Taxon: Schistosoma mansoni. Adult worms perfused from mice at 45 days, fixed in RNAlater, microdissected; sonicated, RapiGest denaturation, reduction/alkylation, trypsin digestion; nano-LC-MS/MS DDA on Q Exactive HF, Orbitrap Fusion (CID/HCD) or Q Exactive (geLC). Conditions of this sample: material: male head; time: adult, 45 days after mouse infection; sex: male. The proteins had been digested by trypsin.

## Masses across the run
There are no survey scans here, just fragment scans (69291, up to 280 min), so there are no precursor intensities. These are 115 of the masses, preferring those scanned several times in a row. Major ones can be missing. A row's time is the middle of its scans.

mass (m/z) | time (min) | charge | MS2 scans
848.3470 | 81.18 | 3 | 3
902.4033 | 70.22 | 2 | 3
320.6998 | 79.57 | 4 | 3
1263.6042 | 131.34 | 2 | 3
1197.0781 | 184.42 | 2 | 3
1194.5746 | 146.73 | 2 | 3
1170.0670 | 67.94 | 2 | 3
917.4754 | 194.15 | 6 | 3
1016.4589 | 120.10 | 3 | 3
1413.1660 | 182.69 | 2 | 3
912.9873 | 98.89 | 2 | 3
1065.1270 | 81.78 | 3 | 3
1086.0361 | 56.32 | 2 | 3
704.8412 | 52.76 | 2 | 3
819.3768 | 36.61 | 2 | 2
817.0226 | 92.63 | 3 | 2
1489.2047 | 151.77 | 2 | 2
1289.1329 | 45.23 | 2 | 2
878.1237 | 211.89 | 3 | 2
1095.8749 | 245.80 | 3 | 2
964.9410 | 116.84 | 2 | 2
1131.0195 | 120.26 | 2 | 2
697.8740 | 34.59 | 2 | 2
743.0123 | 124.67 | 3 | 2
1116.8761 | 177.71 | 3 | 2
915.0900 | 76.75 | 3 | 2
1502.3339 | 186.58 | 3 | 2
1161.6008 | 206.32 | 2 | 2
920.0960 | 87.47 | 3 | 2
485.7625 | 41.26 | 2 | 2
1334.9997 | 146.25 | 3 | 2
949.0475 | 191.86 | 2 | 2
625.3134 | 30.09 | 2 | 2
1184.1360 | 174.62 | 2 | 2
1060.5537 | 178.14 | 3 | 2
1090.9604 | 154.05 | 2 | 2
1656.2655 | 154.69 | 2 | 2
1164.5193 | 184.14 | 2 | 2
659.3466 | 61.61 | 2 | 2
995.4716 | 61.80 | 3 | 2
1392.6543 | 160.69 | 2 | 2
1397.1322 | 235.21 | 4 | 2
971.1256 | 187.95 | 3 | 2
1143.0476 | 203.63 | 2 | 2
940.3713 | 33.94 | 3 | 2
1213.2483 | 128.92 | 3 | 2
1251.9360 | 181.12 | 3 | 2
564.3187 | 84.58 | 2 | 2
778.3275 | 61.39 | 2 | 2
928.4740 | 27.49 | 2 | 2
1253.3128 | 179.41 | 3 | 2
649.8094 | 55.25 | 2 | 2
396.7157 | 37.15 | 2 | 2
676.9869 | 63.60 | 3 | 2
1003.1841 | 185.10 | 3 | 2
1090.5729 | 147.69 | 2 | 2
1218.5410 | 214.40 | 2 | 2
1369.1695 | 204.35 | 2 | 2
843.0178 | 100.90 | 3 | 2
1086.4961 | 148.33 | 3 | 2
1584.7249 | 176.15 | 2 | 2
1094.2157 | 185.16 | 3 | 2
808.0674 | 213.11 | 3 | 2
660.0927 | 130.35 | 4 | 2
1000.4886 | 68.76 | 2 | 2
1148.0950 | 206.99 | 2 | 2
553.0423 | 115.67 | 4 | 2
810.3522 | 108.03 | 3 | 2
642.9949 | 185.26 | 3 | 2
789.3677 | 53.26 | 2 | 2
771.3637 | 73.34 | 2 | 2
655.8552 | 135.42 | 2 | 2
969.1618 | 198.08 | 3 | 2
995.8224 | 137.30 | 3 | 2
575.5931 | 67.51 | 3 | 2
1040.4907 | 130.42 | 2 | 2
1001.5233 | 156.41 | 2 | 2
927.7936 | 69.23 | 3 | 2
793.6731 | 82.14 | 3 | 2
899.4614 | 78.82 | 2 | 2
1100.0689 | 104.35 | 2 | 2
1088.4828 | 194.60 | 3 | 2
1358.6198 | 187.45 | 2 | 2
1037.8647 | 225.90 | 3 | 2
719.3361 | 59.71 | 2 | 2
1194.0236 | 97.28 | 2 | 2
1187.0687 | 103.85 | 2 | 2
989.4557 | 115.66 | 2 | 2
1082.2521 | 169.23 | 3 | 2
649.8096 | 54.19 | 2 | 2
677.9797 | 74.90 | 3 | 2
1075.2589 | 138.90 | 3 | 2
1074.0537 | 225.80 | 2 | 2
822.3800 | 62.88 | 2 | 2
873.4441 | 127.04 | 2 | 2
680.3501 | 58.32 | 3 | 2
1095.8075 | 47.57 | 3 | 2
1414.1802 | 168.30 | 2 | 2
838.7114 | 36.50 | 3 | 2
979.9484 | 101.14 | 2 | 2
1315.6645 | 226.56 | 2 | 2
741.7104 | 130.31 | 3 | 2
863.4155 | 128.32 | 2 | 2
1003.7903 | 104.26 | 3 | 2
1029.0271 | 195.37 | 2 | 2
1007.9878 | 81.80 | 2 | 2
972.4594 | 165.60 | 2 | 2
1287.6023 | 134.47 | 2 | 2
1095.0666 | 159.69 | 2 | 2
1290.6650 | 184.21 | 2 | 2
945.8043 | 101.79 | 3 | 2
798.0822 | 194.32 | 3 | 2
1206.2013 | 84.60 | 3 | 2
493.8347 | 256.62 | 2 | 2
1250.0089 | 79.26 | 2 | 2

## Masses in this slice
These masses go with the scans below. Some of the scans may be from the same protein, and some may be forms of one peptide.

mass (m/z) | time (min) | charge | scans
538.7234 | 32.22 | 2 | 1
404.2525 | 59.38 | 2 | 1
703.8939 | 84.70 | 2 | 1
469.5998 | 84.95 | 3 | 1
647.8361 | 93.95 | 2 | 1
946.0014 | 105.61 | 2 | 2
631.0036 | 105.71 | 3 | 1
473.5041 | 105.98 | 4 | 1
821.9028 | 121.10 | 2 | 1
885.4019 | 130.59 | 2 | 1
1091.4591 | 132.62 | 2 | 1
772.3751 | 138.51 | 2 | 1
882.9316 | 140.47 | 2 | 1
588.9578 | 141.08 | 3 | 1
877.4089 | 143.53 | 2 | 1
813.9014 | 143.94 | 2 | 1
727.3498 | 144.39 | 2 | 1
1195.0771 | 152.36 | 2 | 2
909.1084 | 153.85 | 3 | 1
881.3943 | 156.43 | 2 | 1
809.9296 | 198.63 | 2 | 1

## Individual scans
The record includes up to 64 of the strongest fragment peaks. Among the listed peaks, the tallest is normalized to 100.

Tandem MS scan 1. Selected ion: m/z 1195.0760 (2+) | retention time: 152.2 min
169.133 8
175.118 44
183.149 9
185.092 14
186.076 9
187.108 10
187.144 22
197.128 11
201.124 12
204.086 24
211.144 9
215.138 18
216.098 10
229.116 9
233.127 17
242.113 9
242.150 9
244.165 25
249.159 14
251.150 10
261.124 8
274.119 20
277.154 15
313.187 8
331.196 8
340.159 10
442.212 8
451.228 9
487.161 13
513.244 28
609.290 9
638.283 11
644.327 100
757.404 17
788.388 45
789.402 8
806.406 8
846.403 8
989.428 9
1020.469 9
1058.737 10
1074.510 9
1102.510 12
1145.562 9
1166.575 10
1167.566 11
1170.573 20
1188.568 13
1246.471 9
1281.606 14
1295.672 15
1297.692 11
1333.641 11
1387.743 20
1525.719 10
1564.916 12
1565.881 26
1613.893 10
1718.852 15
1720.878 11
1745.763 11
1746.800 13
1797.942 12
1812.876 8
Match: SVSWALGYMLDQSGHLPSESPK
Certainty: high
What each peak is:
187.108 → b2
242.150 → int ALG
244.165 → y2
313.187 → y3-H2O
331.196 → y3
442.212 → b4-H2O
513.244 → b5-H2O
644.327 → y6
757.404 → y7
846.403 → b8-H2O
1166.575 → y11
1281.606 → y12
1525.719 → y14

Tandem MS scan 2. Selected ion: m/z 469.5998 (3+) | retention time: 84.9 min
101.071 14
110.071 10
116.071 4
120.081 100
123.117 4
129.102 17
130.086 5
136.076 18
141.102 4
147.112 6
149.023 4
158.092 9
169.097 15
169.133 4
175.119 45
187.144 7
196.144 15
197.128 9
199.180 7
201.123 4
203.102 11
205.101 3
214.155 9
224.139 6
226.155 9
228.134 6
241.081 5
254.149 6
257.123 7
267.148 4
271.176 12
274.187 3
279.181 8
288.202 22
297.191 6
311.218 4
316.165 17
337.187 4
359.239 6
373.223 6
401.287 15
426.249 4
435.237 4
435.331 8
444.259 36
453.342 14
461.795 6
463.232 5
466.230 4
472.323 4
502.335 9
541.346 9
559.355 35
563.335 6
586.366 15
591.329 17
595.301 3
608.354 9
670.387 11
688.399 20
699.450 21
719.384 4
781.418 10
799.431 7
Match: KPAFFQEGTILR
Certainty: very high
What each peak is:
101.071 → imm. Q
120.081 → imm. F
141.102 → int PA-CO
158.092 → y1-NH3
169.097 → int PA
175.119 → y1
226.155 → b2
271.176 → y2-NH3
279.181 → b3-H2O
288.202 → y2
297.191 → b3
316.165 → int PAF
401.287 → y3
426.249 → b4-H2O
444.259 → b4
463.232 → int PAFF
502.335 → y4
541.346 → y5-H2O
559.355 → y5
563.335 → a5
591.329 → b5
670.387 → y6-H2O
688.399 → y6
719.384 → b6
799.431 → y7-NH3

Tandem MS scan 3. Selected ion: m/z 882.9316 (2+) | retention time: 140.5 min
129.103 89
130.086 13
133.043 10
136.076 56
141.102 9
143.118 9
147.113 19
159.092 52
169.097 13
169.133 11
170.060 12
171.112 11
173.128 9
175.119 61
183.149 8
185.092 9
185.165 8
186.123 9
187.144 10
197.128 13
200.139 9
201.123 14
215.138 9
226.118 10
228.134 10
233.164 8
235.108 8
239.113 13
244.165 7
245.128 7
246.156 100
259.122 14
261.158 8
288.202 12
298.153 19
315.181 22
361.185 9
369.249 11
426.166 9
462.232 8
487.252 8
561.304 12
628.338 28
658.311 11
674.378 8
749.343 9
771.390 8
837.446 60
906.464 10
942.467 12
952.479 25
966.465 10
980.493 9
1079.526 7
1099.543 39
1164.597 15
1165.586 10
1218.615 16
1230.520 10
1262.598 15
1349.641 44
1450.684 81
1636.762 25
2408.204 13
Match: KWTSYFDYIVTDAR
Certainty: very high
What each peak is:
136.076 → imm. Y
159.092 → imm. W
173.128 → int VT-CO
175.119 → y1
201.123 → int VT
246.156 → y2
298.153 → b2-NH3
315.181 → b2
361.185 → y3
426.166 → int YFD
462.232 → y4
561.304 → y5
674.378 → y6
837.446 → y7
952.479 → y8
1099.543 → y9
1262.598 → y10
1349.641 → y11
1450.684 → y12
1636.762 → y13

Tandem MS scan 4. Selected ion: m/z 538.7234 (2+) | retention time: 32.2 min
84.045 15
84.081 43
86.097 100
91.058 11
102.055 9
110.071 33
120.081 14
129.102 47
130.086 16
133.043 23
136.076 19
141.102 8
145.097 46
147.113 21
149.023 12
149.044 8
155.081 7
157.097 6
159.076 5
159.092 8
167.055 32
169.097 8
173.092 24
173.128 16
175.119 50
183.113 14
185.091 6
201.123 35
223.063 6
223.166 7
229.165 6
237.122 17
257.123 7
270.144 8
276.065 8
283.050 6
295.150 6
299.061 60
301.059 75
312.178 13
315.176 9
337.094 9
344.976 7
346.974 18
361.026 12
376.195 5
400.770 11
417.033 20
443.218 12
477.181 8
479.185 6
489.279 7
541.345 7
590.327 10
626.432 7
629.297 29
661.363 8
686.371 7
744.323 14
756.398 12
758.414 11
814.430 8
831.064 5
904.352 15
Match: TAC[Carbamidomethyl]DWMHR
Certainty: very high
What each peak is:
110.071 → imm. H
133.043 → imm. C(cam)
145.097 → a2
155.081 → b2-H2O
159.092 → imm. W
173.092 → b2
175.119 → y1
295.150 → y2-NH3
312.178 → y2
443.218 → y3
629.297 → y4
744.323 → y5
904.352 → y6

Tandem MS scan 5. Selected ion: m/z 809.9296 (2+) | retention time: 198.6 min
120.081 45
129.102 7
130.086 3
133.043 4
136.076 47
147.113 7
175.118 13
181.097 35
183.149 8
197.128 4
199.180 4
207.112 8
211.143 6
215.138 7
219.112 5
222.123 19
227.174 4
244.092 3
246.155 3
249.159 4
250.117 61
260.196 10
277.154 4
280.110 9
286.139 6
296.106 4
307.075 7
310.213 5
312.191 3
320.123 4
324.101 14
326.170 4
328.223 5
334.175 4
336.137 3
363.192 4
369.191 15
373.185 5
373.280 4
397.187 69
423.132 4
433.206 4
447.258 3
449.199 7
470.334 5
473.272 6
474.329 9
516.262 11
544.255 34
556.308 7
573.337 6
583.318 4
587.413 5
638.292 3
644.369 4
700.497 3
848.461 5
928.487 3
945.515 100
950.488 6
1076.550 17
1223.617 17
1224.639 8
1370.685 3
Match: YC[Carbamidomethyl]FDGLYIITLLK
Certainty: very high
What each peak is:
120.081 → imm. F
129.102 → y1-H2O
130.086 → y1-NH3
133.043 → imm. C(cam)
136.076 → imm. Y
147.113 → y1
260.196 → y2
286.139 → int DGL
296.106 → a2
310.213 → int IIT-H2O
320.123 → int FDG
324.101 → b2
328.223 → int IIT
334.175 → int GLY
373.280 → y3
423.132 → int C[Carbamidomethyl]FD
433.206 → int FDGL
447.258 → int GLYI
449.199 → int DGLY
474.329 → y4
587.413 → y5
700.497 → y6

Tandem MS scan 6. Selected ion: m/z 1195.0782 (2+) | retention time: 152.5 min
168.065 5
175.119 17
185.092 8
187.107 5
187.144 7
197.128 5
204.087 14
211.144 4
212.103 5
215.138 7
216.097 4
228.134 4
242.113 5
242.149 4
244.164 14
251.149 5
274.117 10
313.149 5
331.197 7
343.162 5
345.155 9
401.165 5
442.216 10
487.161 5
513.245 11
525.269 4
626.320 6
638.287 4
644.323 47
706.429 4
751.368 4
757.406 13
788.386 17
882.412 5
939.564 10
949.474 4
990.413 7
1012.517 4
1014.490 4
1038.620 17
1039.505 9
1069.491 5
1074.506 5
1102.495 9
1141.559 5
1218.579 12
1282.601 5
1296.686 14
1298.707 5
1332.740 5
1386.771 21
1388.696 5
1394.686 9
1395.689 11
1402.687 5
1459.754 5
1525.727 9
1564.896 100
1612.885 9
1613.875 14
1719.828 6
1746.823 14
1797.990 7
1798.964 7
Same precursor as scan 1 and at about the same time. Shared peaks include that scan's b2, y2, y3, y6, y7 and y14.
Match: SVSWALGYMLDQSGHLPSESPK
Certainty: high
What each peak is:
187.107 → b2
242.149 → int ALG
244.164 → y2
331.197 → y3
345.155 → int SWA
401.165 → int PSES
513.245 → b5-H2O
644.323 → y6
757.406 → y7
1394.686 → y13
1395.689 → y13 M+1
1525.727 → y14

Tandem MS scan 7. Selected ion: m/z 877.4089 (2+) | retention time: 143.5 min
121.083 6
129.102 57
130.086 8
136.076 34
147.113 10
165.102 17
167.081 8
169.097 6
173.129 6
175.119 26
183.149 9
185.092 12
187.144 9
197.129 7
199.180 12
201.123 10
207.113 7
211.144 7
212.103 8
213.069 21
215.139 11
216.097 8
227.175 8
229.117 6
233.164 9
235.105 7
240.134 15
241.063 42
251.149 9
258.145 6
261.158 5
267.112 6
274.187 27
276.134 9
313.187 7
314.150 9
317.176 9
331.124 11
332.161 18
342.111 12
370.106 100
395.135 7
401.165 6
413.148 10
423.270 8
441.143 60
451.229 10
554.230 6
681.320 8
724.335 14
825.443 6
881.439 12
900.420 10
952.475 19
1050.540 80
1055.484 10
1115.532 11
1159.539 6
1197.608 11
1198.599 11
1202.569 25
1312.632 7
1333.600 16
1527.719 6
Match: GSLYMSYASIYEDVR
Certainty: very high
What each peak is:
136.076 → imm. Y
175.119 → y1
240.134 → b3-H2O
258.145 → b3
274.187 → y2
681.320 → y5
881.439 → y7
952.475 → y8
1055.484 → b10-H2O
1115.532 → y9
1202.569 → y10
1333.600 → y11

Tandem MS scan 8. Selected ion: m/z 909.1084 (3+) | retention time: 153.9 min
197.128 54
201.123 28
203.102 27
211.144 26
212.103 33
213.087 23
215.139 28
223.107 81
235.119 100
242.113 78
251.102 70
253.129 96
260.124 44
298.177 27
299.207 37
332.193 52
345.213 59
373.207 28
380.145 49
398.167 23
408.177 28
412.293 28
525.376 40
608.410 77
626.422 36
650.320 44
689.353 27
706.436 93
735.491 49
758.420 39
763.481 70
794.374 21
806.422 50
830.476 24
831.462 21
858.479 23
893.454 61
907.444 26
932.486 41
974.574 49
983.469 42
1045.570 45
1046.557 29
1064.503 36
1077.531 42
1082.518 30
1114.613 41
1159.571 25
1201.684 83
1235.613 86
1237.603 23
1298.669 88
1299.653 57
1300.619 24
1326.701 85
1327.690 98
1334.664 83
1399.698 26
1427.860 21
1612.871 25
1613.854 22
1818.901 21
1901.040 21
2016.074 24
Match: no confident match

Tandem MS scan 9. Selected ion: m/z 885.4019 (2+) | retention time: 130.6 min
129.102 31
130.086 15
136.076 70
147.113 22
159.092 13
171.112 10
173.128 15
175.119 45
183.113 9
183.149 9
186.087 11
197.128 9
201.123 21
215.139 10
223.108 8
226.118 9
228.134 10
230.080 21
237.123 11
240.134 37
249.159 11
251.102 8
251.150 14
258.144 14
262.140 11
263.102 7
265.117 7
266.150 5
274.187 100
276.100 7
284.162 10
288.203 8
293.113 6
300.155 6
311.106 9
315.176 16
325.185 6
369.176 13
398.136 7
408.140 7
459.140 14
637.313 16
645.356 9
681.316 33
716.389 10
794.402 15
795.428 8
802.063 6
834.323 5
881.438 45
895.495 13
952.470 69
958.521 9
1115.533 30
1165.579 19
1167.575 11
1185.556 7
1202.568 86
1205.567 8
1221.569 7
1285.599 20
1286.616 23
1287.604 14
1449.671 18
Relative to scan 7, this peptide measures about 15.99 Da heavier. The peaks in common include that scan's b3, y1, y2, y5, y7, y8, y9 and y10.
Match: GSLYM[Oxidation]SYASIYEDVR
Certainty: very high
What each peak is:
136.076 → imm. Y
173.128 → int SL-CO
175.119 → y1
183.113 → int SL-H2O
201.123 → int SL
223.108 → int SY-CO
240.134 → b3-H2O
251.102 → int SY
258.144 → b3
265.117 → int YE-CO
274.187 → y2
293.113 → int YE
311.106 → int YM[Oxidation]
398.136 → int YM[Oxidation]S
408.140 → int YED
681.316 → y5
794.402 → y6
881.438 → y7
952.470 → y8
1115.533 → y9
1202.568 → y10
1285.599 → y11-CH4SO

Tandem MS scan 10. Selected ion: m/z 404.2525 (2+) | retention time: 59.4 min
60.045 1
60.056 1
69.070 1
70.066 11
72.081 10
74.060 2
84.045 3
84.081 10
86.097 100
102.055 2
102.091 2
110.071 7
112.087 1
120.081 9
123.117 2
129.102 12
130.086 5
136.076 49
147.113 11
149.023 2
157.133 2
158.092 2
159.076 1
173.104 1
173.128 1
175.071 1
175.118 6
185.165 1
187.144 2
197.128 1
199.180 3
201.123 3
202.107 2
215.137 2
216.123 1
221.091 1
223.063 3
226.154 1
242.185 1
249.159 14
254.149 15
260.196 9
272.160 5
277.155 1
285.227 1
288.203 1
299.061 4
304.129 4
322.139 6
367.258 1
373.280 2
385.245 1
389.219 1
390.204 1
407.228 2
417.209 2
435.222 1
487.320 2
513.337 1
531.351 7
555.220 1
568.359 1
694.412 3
Match: LYGTLLK
Certainty: very high
What each peak is:
74.060 → imm. T
84.081 → imm. K-NH3
86.097 → imm. L/I
129.102 → y1-H2O
130.086 → y1-NH3
136.076 → imm. Y
147.113 → y1
159.076 → int GT
187.144 → int TL-CO
197.128 → int TL-H2O
215.137 → int TL
221.091 → int YG
242.185 → y2-H2O
249.159 → a2
254.149 → int GTL-H2O
260.196 → y2
272.160 → int GTL
277.155 → b2
304.129 → int YGT-H2O
322.139 → int YGT
373.280 → y3
385.245 → int GTLL
407.228 → a4
417.209 → b4-H2O
435.222 → b4
513.337 → y5-H2O
531.351 → y5
694.412 → y6

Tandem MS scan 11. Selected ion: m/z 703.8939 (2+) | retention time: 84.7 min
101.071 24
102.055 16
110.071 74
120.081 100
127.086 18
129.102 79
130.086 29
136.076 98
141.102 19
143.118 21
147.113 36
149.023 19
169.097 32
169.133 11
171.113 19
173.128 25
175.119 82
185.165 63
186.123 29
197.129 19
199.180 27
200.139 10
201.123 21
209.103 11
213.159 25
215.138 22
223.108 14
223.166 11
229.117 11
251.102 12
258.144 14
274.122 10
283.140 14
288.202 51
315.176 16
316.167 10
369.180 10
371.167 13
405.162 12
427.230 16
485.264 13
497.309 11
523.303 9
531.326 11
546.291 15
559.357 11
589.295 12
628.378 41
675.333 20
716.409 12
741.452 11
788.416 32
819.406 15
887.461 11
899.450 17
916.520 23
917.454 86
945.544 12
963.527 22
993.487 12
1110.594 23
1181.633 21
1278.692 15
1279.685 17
Same neutral mass as scan 2, in a different charge state and at about the same time. Shared peaks include that scan's y1, y2 and y5.
Match: KPAFFQEGTILR
Certainty: very high
What each peak is:
101.071 → imm. Q
102.055 → imm. E
120.081 → imm. F
175.119 → y1
288.202 → y2
316.167 → int PAF
427.230 → b4-NH3
559.357 → y5
963.527 → y8
1110.594 → y9
1181.633 → y10
1278.692 → y11
1279.685 → y11 M+1

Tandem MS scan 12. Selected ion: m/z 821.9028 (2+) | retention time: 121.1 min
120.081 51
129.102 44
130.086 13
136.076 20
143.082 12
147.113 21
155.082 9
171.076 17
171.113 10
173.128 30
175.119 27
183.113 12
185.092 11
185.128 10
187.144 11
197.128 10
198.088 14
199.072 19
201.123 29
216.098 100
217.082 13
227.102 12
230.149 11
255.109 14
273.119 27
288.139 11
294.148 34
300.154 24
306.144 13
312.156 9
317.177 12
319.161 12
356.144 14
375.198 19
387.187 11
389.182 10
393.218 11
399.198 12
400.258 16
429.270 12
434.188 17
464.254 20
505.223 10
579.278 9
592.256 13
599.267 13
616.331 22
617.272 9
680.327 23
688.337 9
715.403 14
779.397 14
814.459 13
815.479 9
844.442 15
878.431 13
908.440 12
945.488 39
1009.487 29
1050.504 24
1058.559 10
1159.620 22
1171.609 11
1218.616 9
Match: NTGFTLTEVTDAVM[Oxidation]K
Certainty: very high
What each peak is:
120.081 → imm. F
129.102 → y1-H2O
130.086 → y1-NH3
147.113 → y1
198.088 → b2-H2O
199.072 → b2-NH3
216.098 → b2
230.149 → y2-CH4SO
255.109 → b3-H2O
273.119 → b3
294.148 → y2
306.144 → int TGF
387.187 → int VTDA
393.218 → y3
400.258 → y4-CH4SO
464.254 → y4
579.278 → y5
616.331 → y6-CH4SO
680.327 → y6
715.403 → y7-CH4SO
779.397 → y7
844.442 → y8-CH4SO
908.440 → y8
945.488 → y9-CH4SO
1009.487 → y9
1159.620 → y11-CH4SO

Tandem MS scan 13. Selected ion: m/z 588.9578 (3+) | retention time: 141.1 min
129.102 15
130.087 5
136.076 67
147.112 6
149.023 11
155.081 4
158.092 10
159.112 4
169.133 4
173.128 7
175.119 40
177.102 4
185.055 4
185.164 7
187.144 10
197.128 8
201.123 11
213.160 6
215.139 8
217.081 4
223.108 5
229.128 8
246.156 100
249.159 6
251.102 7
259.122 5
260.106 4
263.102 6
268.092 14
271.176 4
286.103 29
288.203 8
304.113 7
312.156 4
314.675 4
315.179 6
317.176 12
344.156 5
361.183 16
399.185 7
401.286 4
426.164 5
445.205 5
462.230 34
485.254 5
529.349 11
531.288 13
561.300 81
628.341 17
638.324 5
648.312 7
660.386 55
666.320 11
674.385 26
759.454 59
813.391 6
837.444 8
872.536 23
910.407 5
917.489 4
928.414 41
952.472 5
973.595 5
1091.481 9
Same neutral mass as scan 3, in a different charge state. Shared peaks include that scan's y1, y2, y3, y4, y5, y6, y7 and y8.
Match: KWTSYFDYIVTDAR
Certainty: very high
What each peak is:
136.076 → imm. Y
158.092 → b2 2+
173.128 → int VT-CO
175.119 → y1
185.164 → int IV-CO
201.123 → int VT
213.160 → int IV
217.081 → int TD
223.108 → y4-NH3 2+
229.128 → y2-NH3
246.156 → y2
251.102 → int SY
263.102 → int FD
315.179 → b2
344.156 → y3-NH3
361.183 → y3
426.164 → int YFD
445.205 → y4-NH3
462.230 → y4
485.254 → b4-H2O
561.300 → y5
638.324 → a5
648.312 → b5-H2O
666.320 → b5
674.385 → y6
813.391 → b6
837.444 → y7
910.407 → b7-H2O
928.414 → b7
952.472 → y8
1091.481 → b8

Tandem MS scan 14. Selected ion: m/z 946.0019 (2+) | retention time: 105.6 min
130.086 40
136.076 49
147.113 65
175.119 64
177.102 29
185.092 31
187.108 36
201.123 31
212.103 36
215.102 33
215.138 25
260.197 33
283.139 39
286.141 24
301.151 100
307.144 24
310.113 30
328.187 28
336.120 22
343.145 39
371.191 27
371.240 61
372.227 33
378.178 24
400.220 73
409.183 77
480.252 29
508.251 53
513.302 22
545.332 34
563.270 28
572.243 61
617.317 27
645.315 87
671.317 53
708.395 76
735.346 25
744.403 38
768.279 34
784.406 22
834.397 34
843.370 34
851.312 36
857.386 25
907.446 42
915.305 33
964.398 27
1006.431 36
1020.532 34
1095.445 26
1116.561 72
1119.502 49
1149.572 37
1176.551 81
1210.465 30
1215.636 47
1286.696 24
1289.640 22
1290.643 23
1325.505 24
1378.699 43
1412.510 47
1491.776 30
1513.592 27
Match: GKDVLYVGDHVYGDILK
Certainty: very high
What each peak is:
130.086 → y1-NH3
136.076 → imm. Y
147.113 → y1
260.197 → y2
283.139 → b3-H2O
286.141 → int GDI
301.151 → b3
310.113 → int GDH
328.187 → int DVL
336.120 → int YGD
372.227 → a4
400.220 → b4
409.183 → int VGDH
513.302 → b5
545.332 → y5
708.395 → y6
1116.561 → y10
1215.636 → y11
1378.699 → y12
1491.776 → y13
Further peaks fit a co-eluting peptide: ALADHHVYLEGTLLKPNMVTAGQAC[Carbamidomethyl]K/3 at m/z 946.48, with y2 307.144, b4 371.191, y3 378.178, b5 508.251, y7 735.346, b8 907.446, b9 1020.532, b10 1149.572, y11 1176.551

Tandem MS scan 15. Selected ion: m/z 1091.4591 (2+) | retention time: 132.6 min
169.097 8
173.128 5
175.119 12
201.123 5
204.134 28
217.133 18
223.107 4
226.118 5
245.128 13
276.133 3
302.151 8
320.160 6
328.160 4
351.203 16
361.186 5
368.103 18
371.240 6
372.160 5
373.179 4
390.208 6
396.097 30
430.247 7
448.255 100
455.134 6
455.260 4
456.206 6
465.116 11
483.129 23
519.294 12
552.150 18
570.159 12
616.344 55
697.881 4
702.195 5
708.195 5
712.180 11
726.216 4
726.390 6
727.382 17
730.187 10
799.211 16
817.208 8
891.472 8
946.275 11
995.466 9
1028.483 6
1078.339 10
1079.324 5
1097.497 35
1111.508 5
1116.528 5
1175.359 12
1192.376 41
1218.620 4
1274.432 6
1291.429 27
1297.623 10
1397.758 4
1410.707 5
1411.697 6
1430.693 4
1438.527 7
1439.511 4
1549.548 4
Match: C[Pyro-carbamidomethyl]DHSSC[Carbamidomethyl]SFNNVFQPAPFGK
Certainty: moderate
What each peak is:
169.097 → int PA
204.134 → y2
217.133 → int PF-CO
226.118 → int QP
245.128 → int PF
276.133 → int FQ
302.151 → int PFG
328.160 → int NNV
351.203 → y3
361.186 → int NVF
368.103 → a3
396.097 → b3
430.247 → y4-H2O
448.255 → y4
455.134 → a4
465.116 → b4-H2O
483.129 → b4
519.294 → y5
552.150 → b5-H2O
570.159 → b5
616.344 → y6
702.195 → a6
712.180 → b6-H2O
727.382 → y7-NH3
730.187 → b6
799.211 → b7-H2O
891.472 → y8
946.275 → b8-H2O
1078.339 → b9
1175.359 → b10-NH3
1192.376 → b10
1218.620 → y11
1274.432 → b11-NH3
1291.429 → b11
1438.527 → b12
1549.548 → b13-NH3

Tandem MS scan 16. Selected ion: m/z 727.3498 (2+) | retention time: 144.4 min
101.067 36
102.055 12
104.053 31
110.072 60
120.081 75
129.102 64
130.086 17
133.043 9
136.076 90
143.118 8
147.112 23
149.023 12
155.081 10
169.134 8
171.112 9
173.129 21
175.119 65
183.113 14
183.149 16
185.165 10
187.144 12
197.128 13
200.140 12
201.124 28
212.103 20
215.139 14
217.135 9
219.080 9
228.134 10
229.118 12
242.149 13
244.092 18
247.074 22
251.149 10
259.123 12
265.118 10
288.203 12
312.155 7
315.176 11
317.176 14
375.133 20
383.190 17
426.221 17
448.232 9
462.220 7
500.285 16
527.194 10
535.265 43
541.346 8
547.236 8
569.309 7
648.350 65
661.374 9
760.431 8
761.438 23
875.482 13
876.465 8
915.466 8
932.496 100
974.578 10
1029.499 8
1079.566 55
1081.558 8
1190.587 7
Match: MDQFGNILSC[Carbamidomethyl]LR
Certainty: very high
What each peak is:
104.053 → imm. M
120.081 → imm. F
133.043 → imm. C(cam)
173.129 → int LS-CO
175.119 → y1
183.113 → int LS-H2O
200.140 → int NI-CO
201.124 → int LS
219.080 → a2
228.134 → int NI
244.092 → int DQ
247.074 → b2
288.203 → y2
375.133 → b3
448.232 → y3
535.265 → y4
648.350 → y5
761.438 → y6
875.482 → y7
915.466 → y8-NH3
932.496 → y8
1079.566 → y9
1190.587 → y10-NH3

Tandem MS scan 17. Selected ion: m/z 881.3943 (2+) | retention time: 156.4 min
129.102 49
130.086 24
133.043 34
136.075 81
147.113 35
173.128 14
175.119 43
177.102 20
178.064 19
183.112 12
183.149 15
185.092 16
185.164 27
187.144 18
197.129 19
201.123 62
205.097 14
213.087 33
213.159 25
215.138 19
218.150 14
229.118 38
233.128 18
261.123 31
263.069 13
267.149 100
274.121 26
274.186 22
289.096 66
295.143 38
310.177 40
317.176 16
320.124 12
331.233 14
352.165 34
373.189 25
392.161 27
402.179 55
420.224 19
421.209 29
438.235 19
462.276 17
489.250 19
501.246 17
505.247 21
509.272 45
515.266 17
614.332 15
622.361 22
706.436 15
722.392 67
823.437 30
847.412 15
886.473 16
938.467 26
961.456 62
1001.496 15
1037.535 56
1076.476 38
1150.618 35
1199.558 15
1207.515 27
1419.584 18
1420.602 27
Match: FFGFDM[Oxidation]DYTLAQYK
Certainty: very high
What each peak is:
129.102 → y1-H2O
130.086 → y1-NH3
136.075 → imm. Y
147.113 → y1
267.149 → a2
295.143 → b2
310.177 → y2
320.124 → int GFD
352.165 → b3
420.224 → y3-H2O
421.209 → y3-NH3
438.235 → y3
501.246 → y8 2+
509.272 → y4
622.361 → y5
886.473 → y7
1001.496 → y8
1199.558 → y10-CH4SO

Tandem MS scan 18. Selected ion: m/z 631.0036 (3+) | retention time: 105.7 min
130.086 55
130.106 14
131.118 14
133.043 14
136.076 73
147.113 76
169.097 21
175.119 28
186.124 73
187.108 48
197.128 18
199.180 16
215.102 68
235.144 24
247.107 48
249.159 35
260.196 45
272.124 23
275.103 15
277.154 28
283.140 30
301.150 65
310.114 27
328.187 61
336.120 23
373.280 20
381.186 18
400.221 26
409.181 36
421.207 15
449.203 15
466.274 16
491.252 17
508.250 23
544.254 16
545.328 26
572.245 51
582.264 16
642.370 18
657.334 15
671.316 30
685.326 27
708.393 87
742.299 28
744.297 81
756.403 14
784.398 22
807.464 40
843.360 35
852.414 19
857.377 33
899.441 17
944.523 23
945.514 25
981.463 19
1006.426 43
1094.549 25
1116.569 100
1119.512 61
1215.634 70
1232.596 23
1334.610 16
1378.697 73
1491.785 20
The same neutral mass as scan 14, in a different charge state and at about the same time. Recurring here: that scan's y1, y2, y5, y6, y10, y11, y12 and y13.
Match: GKDVLYVGDHVYGDILK
Certainty: very high
What each peak is:
130.086 → y1-NH3
136.076 → imm. Y
147.113 → y1
169.097 → b2-NH3
186.124 → b2
187.108 → int DV-CO
215.102 → int DV
249.159 → int LY-CO
260.196 → y2
272.124 → int VGD
277.154 → int LY
283.140 → b3-H2O
301.150 → b3
310.114 → int GDH
328.187 → int DVL
336.120 → int YGD
373.280 → y3
400.221 → b4
409.181 → int VGDH
449.203 → int YGDI
491.252 → int DVLY
545.328 → y5
708.393 → y6
807.464 → y7
944.523 → y8
1116.569 → y10
1215.634 → y11
1378.697 → y12
1491.785 → y13

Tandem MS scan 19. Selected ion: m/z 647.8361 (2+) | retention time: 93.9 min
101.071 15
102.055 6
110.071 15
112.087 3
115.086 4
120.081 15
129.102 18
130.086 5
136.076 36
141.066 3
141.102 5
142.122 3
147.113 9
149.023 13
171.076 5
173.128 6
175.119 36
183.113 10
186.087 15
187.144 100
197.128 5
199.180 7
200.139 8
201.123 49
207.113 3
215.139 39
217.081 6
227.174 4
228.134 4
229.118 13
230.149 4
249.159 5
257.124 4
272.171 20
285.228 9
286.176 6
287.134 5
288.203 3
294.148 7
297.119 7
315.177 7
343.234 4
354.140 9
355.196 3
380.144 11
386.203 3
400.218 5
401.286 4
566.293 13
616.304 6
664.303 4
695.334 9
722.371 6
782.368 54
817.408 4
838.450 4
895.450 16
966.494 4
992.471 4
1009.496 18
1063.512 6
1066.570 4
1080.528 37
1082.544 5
Match: TLANISEYVER
Certainty: very high
What each peak is:
102.055 → imm. E
112.087 → imm. R-NH3
136.076 → imm. Y
173.128 → int IS-CO
175.119 → y1
183.113 → int IS-H2O
186.087 → int AN
187.144 → a2
197.128 → b2-H2O
200.139 → int NI-CO
201.123 → int IS
215.139 → b2
217.081 → int SE
228.134 → int NI
229.118 → int VE
286.176 → b3
287.134 → y2-NH3
380.144 → int SEY
386.203 → y3-NH3
400.218 → b4
566.293 → y4
695.334 → y5
782.368 → y6
895.450 → y7
992.471 → y8-NH3
1009.496 → y8
1063.512 → y9-NH3
1080.528 → y9

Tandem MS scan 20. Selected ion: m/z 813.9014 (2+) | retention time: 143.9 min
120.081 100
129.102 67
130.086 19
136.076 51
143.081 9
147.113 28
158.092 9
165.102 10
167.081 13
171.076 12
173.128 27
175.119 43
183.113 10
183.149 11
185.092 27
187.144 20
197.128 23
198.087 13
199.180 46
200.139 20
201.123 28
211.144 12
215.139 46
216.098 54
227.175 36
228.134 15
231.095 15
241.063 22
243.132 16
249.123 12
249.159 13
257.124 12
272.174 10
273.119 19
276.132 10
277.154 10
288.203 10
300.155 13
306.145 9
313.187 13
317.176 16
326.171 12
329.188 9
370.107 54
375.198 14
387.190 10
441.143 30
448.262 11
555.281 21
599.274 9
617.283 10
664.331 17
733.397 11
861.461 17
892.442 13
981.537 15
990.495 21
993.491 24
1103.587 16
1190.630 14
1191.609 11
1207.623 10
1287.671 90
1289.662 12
Relative to scan 12, the neutral mass is about 16.00 Da lighter. The peaks in common include scan 12's b2, b3 and y1. Shifted by that mass: that scan's y4 to 448.262, y6 to 664.331, y8 to 892.442, y9 to 993.491.
Match: NTGFTLTEVTDAVMK
Certainty: very high
What each peak is:
120.081 → imm. F
129.102 → y1-H2O
130.086 → y1-NH3
147.113 → y1
198.087 → b2-H2O
216.098 → b2
273.119 → b3
306.145 → int TGF
448.262 → y4
664.331 → y6
892.442 → y8
993.491 → y9
1207.623 → y11

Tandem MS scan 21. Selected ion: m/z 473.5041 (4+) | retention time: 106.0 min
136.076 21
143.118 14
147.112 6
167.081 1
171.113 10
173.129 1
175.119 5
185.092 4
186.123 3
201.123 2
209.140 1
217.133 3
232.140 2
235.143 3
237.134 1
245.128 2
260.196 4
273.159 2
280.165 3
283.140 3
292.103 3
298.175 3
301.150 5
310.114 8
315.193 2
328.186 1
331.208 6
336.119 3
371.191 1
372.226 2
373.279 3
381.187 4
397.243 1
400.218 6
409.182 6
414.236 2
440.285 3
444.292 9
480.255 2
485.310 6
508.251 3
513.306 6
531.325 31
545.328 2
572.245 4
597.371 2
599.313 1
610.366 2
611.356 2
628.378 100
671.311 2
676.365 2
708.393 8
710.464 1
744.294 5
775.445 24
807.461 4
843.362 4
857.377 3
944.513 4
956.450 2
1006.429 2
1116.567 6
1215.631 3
Same neutral mass as scan 18, at another charge and at about the same time. Recurring here: that scan's y2, y3, y5, y6, y7, y8, y10 and y11.
Match: GKDVLYVGDHVYGDILK
Certainty: very high
What each peak is:
136.076 → imm. Y
147.112 → y1
186.123 → b2
260.196 → y2
273.159 → a3
283.140 → b3-H2O
301.150 → b3
310.114 → int GDH
328.186 → int DVL
336.119 → int YGD
372.226 → a4
373.279 → y3
400.218 → b4
409.182 → int VGDH
485.310 → a5
513.306 → b5
545.328 → y5
599.313 → y11-H2O 2+
676.365 → b6
708.393 → y6
807.461 → y7
944.513 → y8
1116.567 → y10
1215.631 → y11

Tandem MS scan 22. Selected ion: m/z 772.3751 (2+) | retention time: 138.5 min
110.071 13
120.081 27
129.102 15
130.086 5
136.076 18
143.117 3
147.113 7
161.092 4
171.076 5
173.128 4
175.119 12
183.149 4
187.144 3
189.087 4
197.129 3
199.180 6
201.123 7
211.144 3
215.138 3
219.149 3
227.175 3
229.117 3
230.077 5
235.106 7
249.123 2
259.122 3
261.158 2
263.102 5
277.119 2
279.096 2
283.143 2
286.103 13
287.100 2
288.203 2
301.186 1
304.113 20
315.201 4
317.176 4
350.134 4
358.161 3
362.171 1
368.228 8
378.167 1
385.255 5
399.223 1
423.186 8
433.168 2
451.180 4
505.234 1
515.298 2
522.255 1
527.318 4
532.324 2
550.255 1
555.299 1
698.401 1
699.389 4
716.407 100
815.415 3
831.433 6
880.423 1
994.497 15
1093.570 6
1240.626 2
Match: TSDFVYDPSFPLR
Certainty: very high
What each peak is:
120.081 → imm. F
136.076 → imm. Y
161.092 → a2
171.076 → b2-H2O
175.119 → y1
183.149 → int PL-CO
189.087 → b2
211.144 → int PL
235.106 → int SF
263.102 → int DF
279.096 → int YD
286.103 → b3-H2O
288.203 → y2
304.113 → b3
350.134 → int SDF
362.171 → int DFV
368.228 → y3-NH3
378.167 → int VYD
385.255 → y3
423.186 → a4
433.168 → b4-H2O
451.180 → b4
515.298 → y4-NH3
522.255 → a5
532.324 → y4
550.255 → b5
698.401 → y6-H2O
716.407 → y6
831.433 → y7
994.497 → y8
1093.570 → y9
1240.626 → y10

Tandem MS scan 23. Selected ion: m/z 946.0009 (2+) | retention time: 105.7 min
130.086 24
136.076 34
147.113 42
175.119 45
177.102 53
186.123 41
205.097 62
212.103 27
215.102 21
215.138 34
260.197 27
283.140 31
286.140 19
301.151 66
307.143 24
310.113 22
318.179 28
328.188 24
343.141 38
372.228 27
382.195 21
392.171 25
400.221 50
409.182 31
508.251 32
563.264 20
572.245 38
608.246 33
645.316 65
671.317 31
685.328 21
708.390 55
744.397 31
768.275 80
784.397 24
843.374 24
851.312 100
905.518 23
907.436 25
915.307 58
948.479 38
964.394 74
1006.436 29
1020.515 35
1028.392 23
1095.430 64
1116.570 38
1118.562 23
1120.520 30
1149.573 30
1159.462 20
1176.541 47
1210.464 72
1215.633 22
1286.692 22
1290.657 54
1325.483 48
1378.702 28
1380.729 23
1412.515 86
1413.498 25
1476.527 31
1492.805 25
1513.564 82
Same neutral mass as scan 21, at another charge and at about the same time. Shared peaks include that scan's b2, b3, b4, y1, y2, y6, y10 and y11.
Match: GKDVLYVGDHVYGDILK
Certainty: very high
What each peak is:
130.086 → y1-NH3
136.076 → imm. Y
147.113 → y1
186.123 → b2
260.197 → y2
283.140 → b3-H2O
301.151 → b3
400.221 → b4
708.390 → y6
1116.570 → y10
1215.633 → y11
1378.702 → y12

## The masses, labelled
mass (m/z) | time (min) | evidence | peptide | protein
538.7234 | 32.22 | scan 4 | TAC[Carbamidomethyl]DWMHR | Putative cytosolic purine 5-nucleotidase (A0A3Q0KP95)
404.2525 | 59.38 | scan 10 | LYGTLLK | Putative cytosolic purine 5-nucleotidase (A0A3Q0KP95)
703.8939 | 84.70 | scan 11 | KPAFFQEGTILR | Putative cytosolic purine 5-nucleotidase (A0A3Q0KP95)
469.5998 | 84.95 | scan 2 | KPAFFQEGTILR | Putative cytosolic purine 5-nucleotidase (A0A3Q0KP95)
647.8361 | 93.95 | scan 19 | TLANISEYVER | Putative cytosolic purine 5-nucleotidase (A0A3Q0KP95)
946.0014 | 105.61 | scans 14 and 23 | GKDVLYVGDHVYGDILK | Putative cytosolic purine 5-nucleotidase (A0A3Q0KP95)
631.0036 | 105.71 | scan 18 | GKDVLYVGDHVYGDILK | Putative cytosolic purine 5-nucleotidase (A0A3Q0KP95)
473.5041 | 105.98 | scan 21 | GKDVLYVGDHVYGDILK | Putative cytosolic purine 5-nucleotidase (A0A3Q0KP95)
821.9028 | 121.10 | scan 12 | NTGFTLTEVTDAVM[Oxidation]K | ATPDase1
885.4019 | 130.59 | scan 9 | GSLYM[Oxidation]SYASIYEDVR | Putative cytosolic purine 5-nucleotidase (A0A3Q0KP95)
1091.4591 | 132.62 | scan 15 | C[Pyro-carbamidomethyl]DHSSC[Carbamidomethyl]SFNNVFQPAPFGK (uncertain) | ATPDase1, if the peptide is right
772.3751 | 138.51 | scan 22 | TSDFVYDPSFPLR | Putative cytosolic purine 5-nucleotidase (A0A3Q0KP95)
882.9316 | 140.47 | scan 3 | KWTSYFDYIVTDAR | Putative cytosolic purine 5-nucleotidase (A0A3Q0KP95)
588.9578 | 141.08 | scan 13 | KWTSYFDYIVTDAR | Putative cytosolic purine 5-nucleotidase (A0A3Q0KP95)
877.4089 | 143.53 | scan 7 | GSLYMSYASIYEDVR | Putative cytosolic purine 5-nucleotidase (A0A3Q0KP95)
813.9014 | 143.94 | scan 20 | NTGFTLTEVTDAVMK | ATPDase1
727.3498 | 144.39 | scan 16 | MDQFGNILSC[Carbamidomethyl]LR | Putative cytosolic purine 5-nucleotidase (A0A3Q0KP95)
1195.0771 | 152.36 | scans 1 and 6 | SVSWALGYMLDQSGHLPSESPK | ATPDase1
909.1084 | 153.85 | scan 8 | unknown | -
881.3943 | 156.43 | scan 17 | FFGFDM[Oxidation]DYTLAQYK | Putative cytosolic purine 5-nucleotidase (A0A3Q0KP95)
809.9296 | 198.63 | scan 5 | YC[Carbamidomethyl]FDGLYIITLLK | ATPDase1

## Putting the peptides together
- Scans 1, 5, 6, 12 and 20: 3 peptides of ATP-diphosphohydrolase 1 (ATPDase1, Q7YTA4). These scans cover residues 407-421, 445-457 and 480-501 of its 544 residues. Scan 15 may belong here too.
- Scans 2, 3, 4, 7, 9, 10, 11, 13, 14, 16, 17, 18, 19, 21, 22 and 23: 10 peptides of Putative cytosolic purine 5-nucleotidase (A0A3Q0KP95). These scans cover residues 39-52, 77-89, 96-114, 178-200, 207-217, 265-290 and 330-346 of its 546 residues.